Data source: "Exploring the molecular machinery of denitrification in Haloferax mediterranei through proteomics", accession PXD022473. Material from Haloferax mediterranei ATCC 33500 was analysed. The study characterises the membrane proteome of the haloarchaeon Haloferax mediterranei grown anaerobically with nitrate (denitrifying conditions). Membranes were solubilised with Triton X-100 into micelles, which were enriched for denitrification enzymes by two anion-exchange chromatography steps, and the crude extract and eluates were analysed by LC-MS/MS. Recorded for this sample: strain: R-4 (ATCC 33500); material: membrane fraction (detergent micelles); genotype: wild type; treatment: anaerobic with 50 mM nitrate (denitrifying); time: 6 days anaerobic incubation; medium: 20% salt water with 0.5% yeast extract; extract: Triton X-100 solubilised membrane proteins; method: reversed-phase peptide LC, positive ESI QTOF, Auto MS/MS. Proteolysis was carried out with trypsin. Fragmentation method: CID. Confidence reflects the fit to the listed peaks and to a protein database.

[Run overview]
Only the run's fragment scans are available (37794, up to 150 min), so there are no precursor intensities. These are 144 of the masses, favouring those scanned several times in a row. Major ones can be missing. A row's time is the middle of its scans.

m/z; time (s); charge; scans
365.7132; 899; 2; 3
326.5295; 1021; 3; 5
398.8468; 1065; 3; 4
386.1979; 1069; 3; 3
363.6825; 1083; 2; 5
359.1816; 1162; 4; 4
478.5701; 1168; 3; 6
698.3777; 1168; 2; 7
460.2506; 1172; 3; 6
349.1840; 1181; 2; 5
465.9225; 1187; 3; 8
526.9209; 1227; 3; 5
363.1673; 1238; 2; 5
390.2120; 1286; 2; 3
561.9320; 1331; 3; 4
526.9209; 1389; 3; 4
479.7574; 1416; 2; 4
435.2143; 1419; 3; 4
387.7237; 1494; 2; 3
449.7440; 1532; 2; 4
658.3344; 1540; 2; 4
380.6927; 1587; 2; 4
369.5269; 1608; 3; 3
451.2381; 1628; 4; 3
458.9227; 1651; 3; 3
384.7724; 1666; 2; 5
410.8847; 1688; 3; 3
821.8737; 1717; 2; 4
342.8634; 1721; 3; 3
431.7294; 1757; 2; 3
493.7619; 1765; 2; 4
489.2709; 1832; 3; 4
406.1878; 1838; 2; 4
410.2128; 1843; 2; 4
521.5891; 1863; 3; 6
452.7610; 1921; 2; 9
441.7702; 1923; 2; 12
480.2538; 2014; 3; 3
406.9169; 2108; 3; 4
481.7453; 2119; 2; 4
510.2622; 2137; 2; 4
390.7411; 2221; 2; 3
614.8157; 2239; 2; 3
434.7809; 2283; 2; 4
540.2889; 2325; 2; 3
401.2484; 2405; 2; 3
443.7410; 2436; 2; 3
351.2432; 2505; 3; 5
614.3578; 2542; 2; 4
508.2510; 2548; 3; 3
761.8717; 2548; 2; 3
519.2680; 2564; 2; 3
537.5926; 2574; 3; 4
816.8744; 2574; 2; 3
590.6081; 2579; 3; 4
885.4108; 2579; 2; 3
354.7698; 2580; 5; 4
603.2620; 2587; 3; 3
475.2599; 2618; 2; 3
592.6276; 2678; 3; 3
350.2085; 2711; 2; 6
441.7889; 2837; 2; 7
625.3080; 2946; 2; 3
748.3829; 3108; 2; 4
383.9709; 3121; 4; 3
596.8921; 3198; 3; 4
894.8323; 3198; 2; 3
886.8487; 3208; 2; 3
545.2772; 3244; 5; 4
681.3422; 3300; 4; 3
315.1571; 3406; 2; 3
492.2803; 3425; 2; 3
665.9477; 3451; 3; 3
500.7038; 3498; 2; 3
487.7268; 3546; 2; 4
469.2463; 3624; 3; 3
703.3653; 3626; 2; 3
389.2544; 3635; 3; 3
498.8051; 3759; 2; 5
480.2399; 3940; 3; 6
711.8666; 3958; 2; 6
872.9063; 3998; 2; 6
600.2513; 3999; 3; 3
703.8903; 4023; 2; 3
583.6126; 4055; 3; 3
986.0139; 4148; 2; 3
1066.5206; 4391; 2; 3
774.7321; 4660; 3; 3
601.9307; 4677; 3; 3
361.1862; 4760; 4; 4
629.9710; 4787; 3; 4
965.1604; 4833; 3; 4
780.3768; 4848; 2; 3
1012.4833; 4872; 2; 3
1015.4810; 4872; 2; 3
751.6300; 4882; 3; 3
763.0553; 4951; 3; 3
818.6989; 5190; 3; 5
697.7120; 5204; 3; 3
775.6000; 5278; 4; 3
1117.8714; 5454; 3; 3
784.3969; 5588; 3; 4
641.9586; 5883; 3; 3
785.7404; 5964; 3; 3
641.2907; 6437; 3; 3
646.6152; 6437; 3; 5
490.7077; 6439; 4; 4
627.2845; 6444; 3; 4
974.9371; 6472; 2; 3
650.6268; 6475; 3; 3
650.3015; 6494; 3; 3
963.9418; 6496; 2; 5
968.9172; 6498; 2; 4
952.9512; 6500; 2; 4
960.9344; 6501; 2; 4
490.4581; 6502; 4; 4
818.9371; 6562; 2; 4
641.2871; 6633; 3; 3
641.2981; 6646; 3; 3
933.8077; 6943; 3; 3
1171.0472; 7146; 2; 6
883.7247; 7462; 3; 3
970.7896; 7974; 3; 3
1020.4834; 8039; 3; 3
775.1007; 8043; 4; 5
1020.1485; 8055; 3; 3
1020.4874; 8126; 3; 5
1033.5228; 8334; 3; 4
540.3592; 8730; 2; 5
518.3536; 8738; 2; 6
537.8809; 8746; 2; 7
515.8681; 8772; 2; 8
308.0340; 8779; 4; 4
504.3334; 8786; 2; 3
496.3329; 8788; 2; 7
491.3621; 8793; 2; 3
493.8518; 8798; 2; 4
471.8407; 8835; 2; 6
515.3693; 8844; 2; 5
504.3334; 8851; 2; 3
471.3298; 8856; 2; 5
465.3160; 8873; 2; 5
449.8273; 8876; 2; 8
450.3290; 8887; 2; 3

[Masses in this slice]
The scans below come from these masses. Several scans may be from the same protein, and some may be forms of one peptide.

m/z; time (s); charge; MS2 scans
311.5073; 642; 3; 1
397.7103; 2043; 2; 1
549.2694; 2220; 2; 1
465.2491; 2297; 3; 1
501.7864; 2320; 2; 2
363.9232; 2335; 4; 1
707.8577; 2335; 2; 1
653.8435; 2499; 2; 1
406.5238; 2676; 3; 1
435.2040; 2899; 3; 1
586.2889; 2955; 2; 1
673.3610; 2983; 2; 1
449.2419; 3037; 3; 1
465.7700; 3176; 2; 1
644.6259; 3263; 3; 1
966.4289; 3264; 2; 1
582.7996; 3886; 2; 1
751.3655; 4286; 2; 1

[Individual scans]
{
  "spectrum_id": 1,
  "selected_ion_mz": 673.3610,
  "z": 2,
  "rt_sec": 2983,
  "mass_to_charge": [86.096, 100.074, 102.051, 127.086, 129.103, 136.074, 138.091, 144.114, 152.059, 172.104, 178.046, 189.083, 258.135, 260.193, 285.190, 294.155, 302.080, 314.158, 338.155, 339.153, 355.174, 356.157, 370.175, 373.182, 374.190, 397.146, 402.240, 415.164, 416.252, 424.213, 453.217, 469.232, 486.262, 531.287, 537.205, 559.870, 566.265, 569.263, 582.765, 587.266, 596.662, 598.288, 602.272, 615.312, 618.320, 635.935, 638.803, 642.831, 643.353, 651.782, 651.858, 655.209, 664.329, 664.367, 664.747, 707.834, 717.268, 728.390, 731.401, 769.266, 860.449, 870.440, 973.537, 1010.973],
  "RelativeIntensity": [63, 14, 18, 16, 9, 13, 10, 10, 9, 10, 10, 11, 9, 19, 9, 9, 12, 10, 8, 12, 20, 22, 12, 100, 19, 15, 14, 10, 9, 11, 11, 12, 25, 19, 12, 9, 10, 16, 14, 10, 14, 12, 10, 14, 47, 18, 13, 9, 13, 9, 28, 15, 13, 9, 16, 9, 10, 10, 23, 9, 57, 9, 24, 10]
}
Best match: NSK(carb)IEISELNR (prob. 45%) / (carb)-NSKIEISELNR (prob. 40%)
Marked peaks for the first candidate:
immonium L/I	86.096
K(carb)I internal	285.190
b3-H2O	355.174
b3-NH3	356.157
b3	373.182
y3	402.240
b4-NH3	469.232
b4	486.262
y4	531.287
b5-NH3	598.288
b5	615.312
y5	618.320
b6	728.390
y6	731.401
y7	860.449
y8	973.537

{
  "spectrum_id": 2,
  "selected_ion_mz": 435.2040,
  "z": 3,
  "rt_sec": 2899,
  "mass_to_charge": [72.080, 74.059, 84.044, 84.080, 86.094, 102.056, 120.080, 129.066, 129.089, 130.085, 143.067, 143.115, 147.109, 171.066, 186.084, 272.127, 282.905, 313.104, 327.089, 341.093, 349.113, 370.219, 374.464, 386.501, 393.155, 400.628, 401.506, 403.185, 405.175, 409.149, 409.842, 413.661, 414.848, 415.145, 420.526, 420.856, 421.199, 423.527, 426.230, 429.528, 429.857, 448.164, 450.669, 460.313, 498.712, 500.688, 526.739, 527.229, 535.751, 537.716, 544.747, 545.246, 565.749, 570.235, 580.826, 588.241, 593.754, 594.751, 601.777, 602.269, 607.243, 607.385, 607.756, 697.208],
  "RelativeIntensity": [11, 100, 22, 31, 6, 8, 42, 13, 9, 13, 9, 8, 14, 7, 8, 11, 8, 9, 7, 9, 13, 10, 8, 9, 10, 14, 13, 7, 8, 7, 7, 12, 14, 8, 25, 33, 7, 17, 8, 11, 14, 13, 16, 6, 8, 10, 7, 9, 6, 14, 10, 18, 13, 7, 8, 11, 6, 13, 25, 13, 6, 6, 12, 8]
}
Best match: TNAENEFVTIK plus a potassium ion in place of a proton (+37.956 Da), site not determined (prob. 90%)
Marked peaks:
immonium V	72.080
y1++	74.059
immonium E-H2O	84.044
immonium K-NH3	84.080
immonium L/I	86.094
immonium E	102.056
immonium F	120.080
y1-NH3	130.085
prec-NH3+++	429.528
y4	460.313
y9-H2O++	535.751
y9++	544.747
y10++	601.777
y5	607.385
b6	697.208

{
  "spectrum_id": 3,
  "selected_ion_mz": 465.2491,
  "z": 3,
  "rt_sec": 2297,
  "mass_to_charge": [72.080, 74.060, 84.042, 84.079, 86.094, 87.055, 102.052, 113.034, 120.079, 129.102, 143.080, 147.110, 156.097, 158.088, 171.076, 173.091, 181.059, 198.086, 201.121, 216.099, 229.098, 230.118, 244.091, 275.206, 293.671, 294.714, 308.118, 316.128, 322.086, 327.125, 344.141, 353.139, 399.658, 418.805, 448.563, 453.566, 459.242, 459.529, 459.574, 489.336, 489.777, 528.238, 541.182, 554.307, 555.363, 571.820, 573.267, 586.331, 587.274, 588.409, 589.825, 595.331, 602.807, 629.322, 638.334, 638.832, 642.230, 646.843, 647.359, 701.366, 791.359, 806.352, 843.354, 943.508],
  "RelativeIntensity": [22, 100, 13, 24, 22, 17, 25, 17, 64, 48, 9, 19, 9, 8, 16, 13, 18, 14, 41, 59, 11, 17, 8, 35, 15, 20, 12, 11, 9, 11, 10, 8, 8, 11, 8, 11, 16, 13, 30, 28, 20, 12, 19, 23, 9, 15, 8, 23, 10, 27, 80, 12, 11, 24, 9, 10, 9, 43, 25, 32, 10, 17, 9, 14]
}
Against scan 2, the neutral mass is about 90.14 Da heavier. Recurring here: scan 2's y1++. Shifted by that mass, divided by the ion's charge: that scan's y9++ to 589.825 (y10++ here), y10++ to 646.843 (y11++ here).
Best match: TNAENEFVTIKK (prob. 99%)
Marked peaks:
immonium V	72.080
y1++	74.060
immonium K-NH3	84.079
immonium L/I	86.094
immonium N	87.055
immonium F	120.079
y1-H2O	129.102
b2-H2O	198.086
VT internal	201.121
b2	216.099
EN internal	244.091
y2	275.206
prec-H2O+++	459.242
prec-NH3+++	459.574
y4	489.336
y8++	489.777
y9++	554.307
y5	588.409
y10++	589.825
y11-NH3++	638.334
y11-NH3++ isotope	638.832
b6-NH3	642.230
y11++	646.843

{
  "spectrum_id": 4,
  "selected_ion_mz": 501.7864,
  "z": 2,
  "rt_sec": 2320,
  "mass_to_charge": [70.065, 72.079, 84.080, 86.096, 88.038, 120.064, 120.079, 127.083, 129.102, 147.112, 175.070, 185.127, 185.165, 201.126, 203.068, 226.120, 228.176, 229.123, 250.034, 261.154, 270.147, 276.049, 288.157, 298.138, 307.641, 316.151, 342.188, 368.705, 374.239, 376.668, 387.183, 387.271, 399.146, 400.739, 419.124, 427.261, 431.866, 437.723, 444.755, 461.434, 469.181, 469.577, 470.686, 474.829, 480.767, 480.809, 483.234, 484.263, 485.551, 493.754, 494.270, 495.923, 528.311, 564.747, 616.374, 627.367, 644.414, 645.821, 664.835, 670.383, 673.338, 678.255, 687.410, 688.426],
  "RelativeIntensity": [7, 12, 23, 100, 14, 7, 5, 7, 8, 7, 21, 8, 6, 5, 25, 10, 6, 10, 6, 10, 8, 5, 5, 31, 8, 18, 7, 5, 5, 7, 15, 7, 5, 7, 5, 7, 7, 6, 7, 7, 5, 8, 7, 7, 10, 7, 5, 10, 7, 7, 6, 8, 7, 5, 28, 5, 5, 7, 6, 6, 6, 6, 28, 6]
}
Best match: DSLAAK(carb)LNK (prob. 90%)
Marked peaks:
immonium K-NH3	84.080
immonium L/I	86.096
a1	88.038
y1-H2O	129.102
y1	147.112
a2	175.070
LA internal	185.127
b2	203.068
y2	261.154
a3	288.157
b3-H2O	298.138
b3	316.151
y3	374.239
b4	387.183
LAAK(carb) internal	427.261
y4-NH3	528.311
y5	616.374
y6-NH3	670.383
y6	687.410

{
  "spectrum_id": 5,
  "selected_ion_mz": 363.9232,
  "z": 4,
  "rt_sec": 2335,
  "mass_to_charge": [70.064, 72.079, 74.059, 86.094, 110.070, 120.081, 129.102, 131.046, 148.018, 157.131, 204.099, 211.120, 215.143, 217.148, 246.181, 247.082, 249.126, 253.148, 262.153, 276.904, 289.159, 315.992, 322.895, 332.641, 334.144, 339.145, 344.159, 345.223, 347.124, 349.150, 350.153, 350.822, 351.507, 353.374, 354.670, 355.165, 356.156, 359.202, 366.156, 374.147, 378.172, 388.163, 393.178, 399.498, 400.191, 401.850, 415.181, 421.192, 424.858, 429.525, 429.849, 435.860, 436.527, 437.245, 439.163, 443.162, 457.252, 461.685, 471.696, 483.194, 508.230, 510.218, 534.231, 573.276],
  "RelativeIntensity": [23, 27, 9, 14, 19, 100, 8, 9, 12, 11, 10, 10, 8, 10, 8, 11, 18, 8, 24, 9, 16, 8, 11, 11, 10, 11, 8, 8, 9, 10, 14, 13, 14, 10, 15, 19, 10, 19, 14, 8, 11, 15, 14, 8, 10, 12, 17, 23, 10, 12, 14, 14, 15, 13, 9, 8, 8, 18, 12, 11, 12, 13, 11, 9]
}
Best match: unknown

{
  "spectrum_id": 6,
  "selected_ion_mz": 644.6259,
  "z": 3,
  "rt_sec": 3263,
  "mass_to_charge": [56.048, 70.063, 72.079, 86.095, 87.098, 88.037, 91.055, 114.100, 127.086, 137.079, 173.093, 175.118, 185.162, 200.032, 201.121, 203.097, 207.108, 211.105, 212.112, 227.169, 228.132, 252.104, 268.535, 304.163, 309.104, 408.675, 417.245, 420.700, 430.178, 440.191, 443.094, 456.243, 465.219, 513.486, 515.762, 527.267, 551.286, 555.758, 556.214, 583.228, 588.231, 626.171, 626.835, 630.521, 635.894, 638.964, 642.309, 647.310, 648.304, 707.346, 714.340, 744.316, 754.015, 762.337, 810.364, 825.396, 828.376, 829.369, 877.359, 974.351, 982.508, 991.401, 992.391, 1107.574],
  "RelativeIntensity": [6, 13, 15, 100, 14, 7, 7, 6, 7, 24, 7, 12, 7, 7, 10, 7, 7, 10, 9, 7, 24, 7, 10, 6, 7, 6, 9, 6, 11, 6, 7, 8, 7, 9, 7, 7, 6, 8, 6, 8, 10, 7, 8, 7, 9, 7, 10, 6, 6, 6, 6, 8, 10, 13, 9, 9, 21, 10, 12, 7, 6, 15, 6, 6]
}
Best match: VQIDADADLNDDDDLER (prob. 99%)
Marked peaks:
immonium V	72.079
immonium L/I	86.095
immonium L/I isotope	87.098
y1	175.118
b2-NH3	211.105
b2	228.132
y2	304.163
y3	417.245
y7-H2O++	430.178
b4	456.243
b6	642.309
y5	647.310
y6-H2O	744.316
y6	762.337
b8-H2O	810.364
b8	828.376
y7	877.359
y8-NH3	974.351
y8	991.401

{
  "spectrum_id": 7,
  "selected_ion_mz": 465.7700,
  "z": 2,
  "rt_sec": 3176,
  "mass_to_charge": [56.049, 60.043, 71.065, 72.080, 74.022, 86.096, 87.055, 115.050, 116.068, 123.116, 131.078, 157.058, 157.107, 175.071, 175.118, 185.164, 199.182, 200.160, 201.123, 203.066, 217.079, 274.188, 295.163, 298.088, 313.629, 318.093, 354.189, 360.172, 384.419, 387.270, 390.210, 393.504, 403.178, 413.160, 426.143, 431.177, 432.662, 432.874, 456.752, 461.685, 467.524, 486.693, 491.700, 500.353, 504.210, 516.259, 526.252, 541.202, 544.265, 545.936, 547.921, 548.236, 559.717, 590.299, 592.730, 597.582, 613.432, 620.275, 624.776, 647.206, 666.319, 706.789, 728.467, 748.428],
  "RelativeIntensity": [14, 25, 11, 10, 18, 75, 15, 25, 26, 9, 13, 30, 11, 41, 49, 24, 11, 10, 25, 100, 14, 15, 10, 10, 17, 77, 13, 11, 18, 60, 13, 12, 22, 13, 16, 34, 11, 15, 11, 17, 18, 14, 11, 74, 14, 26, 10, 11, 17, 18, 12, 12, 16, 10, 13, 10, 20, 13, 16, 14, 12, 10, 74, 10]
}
Best match: SDDLIIVR (prob. 99%)
Marked peaks:
immonium V	72.080
immonium L/I	86.096
y1-H2O	157.107
a2	175.071
y1	175.118
b2	203.066
y2	274.188
b3	318.093
y3	387.270
b4-H2O	413.160
b4	431.177
prec-H2O++	456.752
y4	500.353
b5-H2O	526.252
b5	544.265
y5	613.432
y6	728.467

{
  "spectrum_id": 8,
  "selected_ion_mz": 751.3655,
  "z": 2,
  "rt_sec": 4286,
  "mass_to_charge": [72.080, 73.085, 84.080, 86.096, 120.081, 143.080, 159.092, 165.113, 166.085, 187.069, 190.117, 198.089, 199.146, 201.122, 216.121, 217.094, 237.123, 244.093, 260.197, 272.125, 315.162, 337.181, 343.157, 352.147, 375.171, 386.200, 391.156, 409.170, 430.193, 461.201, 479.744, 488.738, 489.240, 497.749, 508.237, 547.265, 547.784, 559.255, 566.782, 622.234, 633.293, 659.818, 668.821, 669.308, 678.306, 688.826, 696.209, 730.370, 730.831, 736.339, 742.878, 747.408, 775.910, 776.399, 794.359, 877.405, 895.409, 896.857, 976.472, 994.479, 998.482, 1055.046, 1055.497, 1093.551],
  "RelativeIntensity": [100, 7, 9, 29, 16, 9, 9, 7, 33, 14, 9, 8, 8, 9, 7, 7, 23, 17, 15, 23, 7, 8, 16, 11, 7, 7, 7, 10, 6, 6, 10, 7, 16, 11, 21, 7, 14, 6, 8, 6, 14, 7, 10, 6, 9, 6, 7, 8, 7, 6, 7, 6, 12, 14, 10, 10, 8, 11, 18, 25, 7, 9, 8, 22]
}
Best match: EELHADVTVVGDAF (prob. 99%)
Marked peaks:
immonium V	72.080
immonium V isotope	73.085
immonium L/I	86.096
immonium F	120.081
y1	166.085
AD internal	187.069
VT internal	201.122
y2	237.123
GDA internal	244.093
VGDA internal	343.157
y3	352.147
y4-H2O	391.156
y4	409.170
b9-H2O++	488.738
b9++	497.749
y5	508.237
b11-H2O++	566.782
b12++	633.293
b13-H2O++	659.818
b13++	668.821
b7	794.359
b8-H2O	877.405
b8	895.409
b9-H2O	976.472
b9	994.479
b10	1093.551

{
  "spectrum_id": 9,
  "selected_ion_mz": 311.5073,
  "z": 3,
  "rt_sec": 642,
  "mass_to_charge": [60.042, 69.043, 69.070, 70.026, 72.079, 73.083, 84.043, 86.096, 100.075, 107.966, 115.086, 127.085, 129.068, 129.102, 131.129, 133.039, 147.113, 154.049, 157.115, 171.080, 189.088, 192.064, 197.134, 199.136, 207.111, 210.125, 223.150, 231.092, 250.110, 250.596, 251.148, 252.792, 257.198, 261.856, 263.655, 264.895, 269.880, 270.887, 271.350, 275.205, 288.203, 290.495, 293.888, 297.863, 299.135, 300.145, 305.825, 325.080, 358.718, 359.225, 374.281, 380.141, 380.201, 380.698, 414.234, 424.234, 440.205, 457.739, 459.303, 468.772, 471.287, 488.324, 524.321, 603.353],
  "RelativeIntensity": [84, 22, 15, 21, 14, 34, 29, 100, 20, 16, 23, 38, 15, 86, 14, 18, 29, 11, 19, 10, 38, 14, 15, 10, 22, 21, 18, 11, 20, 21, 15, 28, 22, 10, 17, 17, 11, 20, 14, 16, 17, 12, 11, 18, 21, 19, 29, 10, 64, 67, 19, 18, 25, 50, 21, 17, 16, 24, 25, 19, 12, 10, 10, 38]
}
Best match: SEIDNVKK (prob. 95%)
Marked peaks:
immonium V	72.079
immonium L/I	86.096
y1-H2O	129.102
y1	147.113
a2	189.088
y2-H2O	257.198
y2	275.205
prec-NH3+++	305.825
y6++	358.718
y3	374.281
y7-H2O++	414.234
y4-NH3	471.287
y4	488.324
y5	603.353

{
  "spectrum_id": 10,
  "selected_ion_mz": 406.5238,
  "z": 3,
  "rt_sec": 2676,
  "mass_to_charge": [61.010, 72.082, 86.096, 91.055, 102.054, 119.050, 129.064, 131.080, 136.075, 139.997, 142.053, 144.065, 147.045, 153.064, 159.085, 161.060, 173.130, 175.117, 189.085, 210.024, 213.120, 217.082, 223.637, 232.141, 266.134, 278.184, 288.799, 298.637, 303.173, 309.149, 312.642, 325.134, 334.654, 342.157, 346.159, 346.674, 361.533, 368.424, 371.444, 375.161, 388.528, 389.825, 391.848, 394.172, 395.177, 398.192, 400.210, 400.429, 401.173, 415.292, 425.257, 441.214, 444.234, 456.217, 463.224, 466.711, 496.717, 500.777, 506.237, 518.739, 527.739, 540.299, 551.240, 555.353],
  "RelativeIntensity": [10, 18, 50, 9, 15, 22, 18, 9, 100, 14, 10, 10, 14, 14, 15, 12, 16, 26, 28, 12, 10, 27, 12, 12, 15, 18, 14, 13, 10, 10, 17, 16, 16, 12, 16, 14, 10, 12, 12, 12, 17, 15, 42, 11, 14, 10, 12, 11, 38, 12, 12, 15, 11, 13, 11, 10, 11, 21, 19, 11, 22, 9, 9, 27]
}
Best match: none found

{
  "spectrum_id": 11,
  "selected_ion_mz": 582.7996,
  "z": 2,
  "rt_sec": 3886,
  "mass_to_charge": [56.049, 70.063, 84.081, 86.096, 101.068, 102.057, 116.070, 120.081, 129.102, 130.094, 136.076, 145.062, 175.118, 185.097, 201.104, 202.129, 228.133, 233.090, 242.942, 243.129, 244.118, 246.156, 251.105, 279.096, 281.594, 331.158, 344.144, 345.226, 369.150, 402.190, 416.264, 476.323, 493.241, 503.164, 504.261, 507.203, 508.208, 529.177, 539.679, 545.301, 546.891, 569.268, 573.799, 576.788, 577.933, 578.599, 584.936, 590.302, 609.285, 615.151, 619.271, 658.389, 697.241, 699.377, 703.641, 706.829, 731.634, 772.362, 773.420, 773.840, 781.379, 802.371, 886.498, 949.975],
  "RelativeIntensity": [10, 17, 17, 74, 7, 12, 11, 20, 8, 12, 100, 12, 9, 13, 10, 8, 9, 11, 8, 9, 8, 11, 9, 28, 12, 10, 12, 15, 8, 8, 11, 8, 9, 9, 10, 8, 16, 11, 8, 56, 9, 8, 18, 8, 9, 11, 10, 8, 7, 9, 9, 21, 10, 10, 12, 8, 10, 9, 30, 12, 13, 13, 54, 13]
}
Best match: YDLDLEAVAR (prob. 99%)
Marked peaks:
immonium L/I	86.096
immonium Y	136.076
y1	175.118
y2	246.156
a2	251.105
b2	279.096
DLD internal	344.144
y3	345.226
y4	416.264
b4	507.203
y5	545.301
prec-H2O++	573.799
y6	658.389
y7	773.420
b7-H2O	802.371
y8	886.498

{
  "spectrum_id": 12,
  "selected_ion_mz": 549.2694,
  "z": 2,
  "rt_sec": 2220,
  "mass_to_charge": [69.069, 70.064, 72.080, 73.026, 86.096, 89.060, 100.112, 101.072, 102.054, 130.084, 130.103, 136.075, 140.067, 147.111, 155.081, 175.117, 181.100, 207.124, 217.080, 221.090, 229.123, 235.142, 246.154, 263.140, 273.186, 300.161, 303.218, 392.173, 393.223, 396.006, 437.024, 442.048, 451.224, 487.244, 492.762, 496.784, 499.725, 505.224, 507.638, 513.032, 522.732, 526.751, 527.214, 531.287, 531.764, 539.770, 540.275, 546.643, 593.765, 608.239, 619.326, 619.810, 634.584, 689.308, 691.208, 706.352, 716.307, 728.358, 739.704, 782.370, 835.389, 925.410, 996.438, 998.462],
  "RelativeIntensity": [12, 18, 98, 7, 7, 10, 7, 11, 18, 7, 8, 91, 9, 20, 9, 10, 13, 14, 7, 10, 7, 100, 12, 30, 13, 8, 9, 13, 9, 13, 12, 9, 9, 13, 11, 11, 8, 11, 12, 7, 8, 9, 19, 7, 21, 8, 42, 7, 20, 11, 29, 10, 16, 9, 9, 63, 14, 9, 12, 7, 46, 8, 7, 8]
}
Best match: VYESPEFAR (prob. 99%)
Marked peaks:
immonium P	70.064
immonium V	72.080
immonium E	102.054
immonium Y	136.075
y1	175.117
ES internal	217.080
a2	235.142
y2	246.154
b2	263.140
y3	393.223
y8++	499.725
y5	619.326
y6	706.352
y7	835.389
y8	998.462

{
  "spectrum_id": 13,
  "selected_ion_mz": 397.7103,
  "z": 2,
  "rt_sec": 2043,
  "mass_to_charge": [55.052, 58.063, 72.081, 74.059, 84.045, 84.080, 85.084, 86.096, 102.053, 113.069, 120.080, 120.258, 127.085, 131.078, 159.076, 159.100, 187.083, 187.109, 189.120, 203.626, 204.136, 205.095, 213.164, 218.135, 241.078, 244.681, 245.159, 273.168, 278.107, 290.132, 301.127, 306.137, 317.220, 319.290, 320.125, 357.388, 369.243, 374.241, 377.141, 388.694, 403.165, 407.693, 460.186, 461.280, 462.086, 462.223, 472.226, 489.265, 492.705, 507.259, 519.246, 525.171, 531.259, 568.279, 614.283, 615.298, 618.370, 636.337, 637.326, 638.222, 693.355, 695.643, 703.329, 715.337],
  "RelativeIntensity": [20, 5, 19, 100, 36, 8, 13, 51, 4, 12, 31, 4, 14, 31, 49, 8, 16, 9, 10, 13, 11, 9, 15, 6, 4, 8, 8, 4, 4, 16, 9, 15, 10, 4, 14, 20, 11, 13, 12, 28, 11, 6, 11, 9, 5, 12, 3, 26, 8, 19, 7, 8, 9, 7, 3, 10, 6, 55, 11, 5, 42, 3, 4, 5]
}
Best match: TGFDGLGK (prob. 90%)
Marked peaks:
immonium K-NH3	84.080
immonium L/I	86.096
immonium F	120.080
b2	159.076
y2-NH3	187.109
y2	204.136
y3	317.220
GFD internal	320.125
y4	374.241
prec-H2O++	388.694
b4-H2O	403.165
b5-H2O	460.186
y5	489.265
y6	636.337
y7	693.355

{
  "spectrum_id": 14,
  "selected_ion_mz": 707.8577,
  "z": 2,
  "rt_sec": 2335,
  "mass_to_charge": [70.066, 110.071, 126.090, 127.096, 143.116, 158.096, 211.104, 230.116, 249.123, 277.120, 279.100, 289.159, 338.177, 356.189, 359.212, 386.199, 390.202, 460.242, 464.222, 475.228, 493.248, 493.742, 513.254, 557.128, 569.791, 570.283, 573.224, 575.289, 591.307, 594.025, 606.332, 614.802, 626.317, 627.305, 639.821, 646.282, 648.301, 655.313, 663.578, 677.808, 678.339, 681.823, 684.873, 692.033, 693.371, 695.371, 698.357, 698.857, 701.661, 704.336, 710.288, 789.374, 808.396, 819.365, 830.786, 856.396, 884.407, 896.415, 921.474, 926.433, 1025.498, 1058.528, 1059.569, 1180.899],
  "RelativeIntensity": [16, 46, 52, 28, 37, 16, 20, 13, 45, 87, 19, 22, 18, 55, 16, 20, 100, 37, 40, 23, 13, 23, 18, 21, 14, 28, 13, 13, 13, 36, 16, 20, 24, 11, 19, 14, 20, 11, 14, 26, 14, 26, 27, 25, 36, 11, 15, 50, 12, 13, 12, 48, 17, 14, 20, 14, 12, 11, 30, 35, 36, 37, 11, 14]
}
Best match: FEIVHEEATPSR (prob. 90%)
Marked peaks:
immonium P	70.066
immonium H	110.071
y1-NH3	158.096
a2	249.123
b2	277.120
b3	390.202
y9++	513.254
y10++	569.791
prec-H2O++	698.857
y7	789.374
b7	884.407
y8	926.433
y9	1025.498

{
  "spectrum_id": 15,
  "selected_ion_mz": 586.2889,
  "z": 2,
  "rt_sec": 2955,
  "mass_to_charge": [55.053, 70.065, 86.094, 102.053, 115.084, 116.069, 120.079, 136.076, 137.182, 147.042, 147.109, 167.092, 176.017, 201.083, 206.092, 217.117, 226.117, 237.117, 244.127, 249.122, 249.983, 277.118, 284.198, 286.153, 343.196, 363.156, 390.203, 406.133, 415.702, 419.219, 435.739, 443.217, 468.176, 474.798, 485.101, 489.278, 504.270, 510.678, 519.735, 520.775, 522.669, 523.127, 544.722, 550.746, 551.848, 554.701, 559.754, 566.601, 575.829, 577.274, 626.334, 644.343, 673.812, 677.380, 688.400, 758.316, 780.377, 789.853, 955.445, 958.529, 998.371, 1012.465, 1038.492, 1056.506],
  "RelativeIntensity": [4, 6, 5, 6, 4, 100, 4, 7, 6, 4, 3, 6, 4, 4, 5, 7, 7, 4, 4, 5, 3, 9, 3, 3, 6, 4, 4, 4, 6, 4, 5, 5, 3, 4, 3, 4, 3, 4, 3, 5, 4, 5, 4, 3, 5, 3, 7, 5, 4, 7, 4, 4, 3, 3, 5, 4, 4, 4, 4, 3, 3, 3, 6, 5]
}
Best match: FEIVHEEATP (prob. 98%)
Marked peaks:
immonium P	70.065
immonium L/I	86.094
y1	116.069
immonium F	120.079
y2	217.117
a2	249.122
b2	277.118
b3	390.203
b4	489.278
prec-H2O++	577.274
b5	626.334
b8	955.445
b9-H2O	1038.492
b9	1056.506

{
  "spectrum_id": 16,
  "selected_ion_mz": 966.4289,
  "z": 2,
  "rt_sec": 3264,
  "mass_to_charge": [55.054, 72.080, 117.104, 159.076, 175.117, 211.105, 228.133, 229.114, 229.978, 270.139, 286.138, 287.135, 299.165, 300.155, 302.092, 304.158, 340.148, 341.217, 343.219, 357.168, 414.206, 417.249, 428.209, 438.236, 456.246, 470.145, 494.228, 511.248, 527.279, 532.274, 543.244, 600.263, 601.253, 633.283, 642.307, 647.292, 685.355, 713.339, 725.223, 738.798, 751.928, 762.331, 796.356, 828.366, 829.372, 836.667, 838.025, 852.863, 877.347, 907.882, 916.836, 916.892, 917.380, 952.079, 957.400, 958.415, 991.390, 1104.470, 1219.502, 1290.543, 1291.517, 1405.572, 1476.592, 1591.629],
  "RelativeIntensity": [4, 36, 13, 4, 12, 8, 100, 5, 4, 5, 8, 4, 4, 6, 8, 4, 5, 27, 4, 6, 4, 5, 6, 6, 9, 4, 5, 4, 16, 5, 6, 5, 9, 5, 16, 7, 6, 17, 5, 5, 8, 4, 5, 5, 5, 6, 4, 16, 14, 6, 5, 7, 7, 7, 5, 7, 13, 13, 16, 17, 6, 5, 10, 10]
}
Same neutral mass as scan 6, in a different charge state and at about the same time. Recurring here: scan 6's b6, b8, y1, y2, y3, y6, y7 and y8.
Best match: VQIDADADLNDDDDLER (prob. 99%)
Marked peaks:
immonium V	72.080
y1	175.117
b2-NH3	211.105
b2	228.133
y2-NH3	287.135
IDA internal	300.155
y2	304.158
b3	341.217
y3	417.249
QIDA internal	428.209
b4-H2O	438.236
b4	456.246
b5	527.279
y4	532.274
y10-H2O++	601.253
b6	642.307
y5	647.292
b7	713.339
y13++	738.798
y6	762.331
b8	828.366
b8 isotope	829.372
y15++	852.863
y7	877.347
y16-H2O++	907.882
y16++	916.892
y8	991.390
y9	1104.470
y10	1219.502
y11	1290.543
y12	1405.572
y13	1476.592
y14	1591.629

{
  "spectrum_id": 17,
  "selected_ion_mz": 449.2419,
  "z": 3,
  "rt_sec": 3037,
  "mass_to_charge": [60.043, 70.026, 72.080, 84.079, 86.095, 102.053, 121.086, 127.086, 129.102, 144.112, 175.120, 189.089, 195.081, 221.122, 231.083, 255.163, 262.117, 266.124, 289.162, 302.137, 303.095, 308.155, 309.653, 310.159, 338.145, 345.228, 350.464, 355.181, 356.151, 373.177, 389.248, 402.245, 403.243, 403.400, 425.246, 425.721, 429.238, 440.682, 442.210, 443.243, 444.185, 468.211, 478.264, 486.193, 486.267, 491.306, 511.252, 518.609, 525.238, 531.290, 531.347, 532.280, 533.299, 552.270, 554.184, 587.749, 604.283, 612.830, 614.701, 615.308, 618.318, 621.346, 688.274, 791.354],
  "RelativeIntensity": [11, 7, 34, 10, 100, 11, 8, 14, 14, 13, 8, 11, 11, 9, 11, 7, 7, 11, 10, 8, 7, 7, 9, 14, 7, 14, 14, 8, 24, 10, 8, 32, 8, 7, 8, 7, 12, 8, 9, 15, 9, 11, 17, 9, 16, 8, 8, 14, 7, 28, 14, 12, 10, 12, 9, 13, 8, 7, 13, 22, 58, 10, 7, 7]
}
Best match: (carb)-NSKIEISELNR (prob. 40%) / NSK(carb)IEISELNR (prob. 40%)
Marked peaks for the first candidate:
immonium S	60.043
immonium K-NH3	84.079
immonium L/I	86.095
y1	175.120
y2	289.162
b5++	308.155
b3-NH3	356.151
b3	373.177
y3	402.245
prec-H2O+++	443.243
y8-H2O++	478.264
b4	486.267
y4	531.290
b5	615.308
y5	618.318

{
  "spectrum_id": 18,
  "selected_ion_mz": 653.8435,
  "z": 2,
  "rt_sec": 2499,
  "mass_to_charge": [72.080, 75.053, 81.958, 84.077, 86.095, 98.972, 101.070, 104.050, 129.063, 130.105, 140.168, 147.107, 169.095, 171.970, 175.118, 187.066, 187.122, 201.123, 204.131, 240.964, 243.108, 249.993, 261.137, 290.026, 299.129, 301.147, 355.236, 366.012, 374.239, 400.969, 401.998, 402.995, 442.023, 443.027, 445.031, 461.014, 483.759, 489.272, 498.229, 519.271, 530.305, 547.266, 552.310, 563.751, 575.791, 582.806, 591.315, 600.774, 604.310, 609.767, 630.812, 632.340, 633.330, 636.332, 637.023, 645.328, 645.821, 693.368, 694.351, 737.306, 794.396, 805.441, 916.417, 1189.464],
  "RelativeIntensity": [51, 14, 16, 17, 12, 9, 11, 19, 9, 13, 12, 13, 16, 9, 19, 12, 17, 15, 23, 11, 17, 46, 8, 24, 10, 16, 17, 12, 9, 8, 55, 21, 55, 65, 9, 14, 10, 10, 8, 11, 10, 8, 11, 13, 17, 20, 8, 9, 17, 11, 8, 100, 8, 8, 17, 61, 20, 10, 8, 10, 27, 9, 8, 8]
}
Against scan 13, this peptide measures about 512.27 Da heavier. Shared peaks include that scan's y2, y4, y5, y6 and y7.
Best match: VGGQK(carb)TGFDGLGK (prob. 65%) / (carb)-VGGQKTGFDGLGK (prob. 5%)
Marked peaks for the first candidate:
immonium V	72.080
immonium L/I	86.095
immonium Q	101.070
y2	204.131
GGQ internal	243.108
y4	374.239
y5	489.272
y11++	575.791
y12++	604.310
y6	636.332
prec-NH3++	645.328
y7	693.368
y8	794.396
b9-NH3	916.417

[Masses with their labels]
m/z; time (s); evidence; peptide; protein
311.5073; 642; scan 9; SEIDNVKK; KRT1 of Homo sapiens (or a close relative), a contaminant
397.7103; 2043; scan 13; TGFDGLGK; OsmC family peroxiredoxin (I3R4A4)
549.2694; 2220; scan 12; VYESPEFAR; rps24E
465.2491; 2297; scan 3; TNAENEFVTIKK; KRT1 of Homo sapiens (or a close relative), a contaminant
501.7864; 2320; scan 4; DSLAAK(carb)LNK; rps24E
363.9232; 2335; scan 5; unknown; -
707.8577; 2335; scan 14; FEIVHEEATPSR; rps24E
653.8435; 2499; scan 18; VGGQK(carb)TGFDGLGK (uncertain); OsmC family peroxiredoxin (I3R4A4), if the peptide is right
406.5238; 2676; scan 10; unknown; -
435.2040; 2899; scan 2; TNAENEFVTIK with a potassium ion in place of a proton (+37.956 Da) (unlocalised); KRT1 of Homo sapiens (or a close relative), a contaminant
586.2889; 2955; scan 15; FEIVHEEATP; rps24E
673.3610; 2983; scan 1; NSK(carb)IEISELNR (site uncertain); KRT1 of Homo sapiens (or a close relative), a contaminant
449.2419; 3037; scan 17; (carb)-NSKIEISELNR (only a guess); KRT1 of Homo sapiens (or a close relative), a contaminant, if the peptide is right
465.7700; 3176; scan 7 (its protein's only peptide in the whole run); SDDLIIVR; Phenylacetyl-coenzyme A ligase (M0IKD0) (rests on one peptide)
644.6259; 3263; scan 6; VQIDADADLNDDDDLER; OsmC family peroxiredoxin (I3R4A4)
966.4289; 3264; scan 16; VQIDADADLNDDDDLER; OsmC family peroxiredoxin (I3R4A4)
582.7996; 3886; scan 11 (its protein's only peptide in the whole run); YDLDLEAVAR; gnd (rests on one peptide)
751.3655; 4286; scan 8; EELHADVTVVGDAF; OsmC family peroxiredoxin (I3R4A4)

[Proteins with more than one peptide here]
- Scans 1, 2, 3 and 9: 4 peptides of Keratin, type II cytoskeletal 1 (KRT1, P04264, Homo sapiens), a common contaminant. These scans cover residues 278-289, 393-403 and 410-417 of its 644 residues. Scan 17 may belong here too.
- Scans 4, 12, 14 and 15: 4 peptides of Small ribosomal subunit protein eS24 (rps24E, I3R620). These scans cover residues 21-32, 37-45 and 70-78 of its 101 residues.
- Scans 6, 8, 13 and 16: 3 peptides of OsmC family peroxiredoxin (HFX_1353, I3R4A4). These scans cover residues 60-84 and 119-132 of its 132 residues. Scan 18 may belong here too.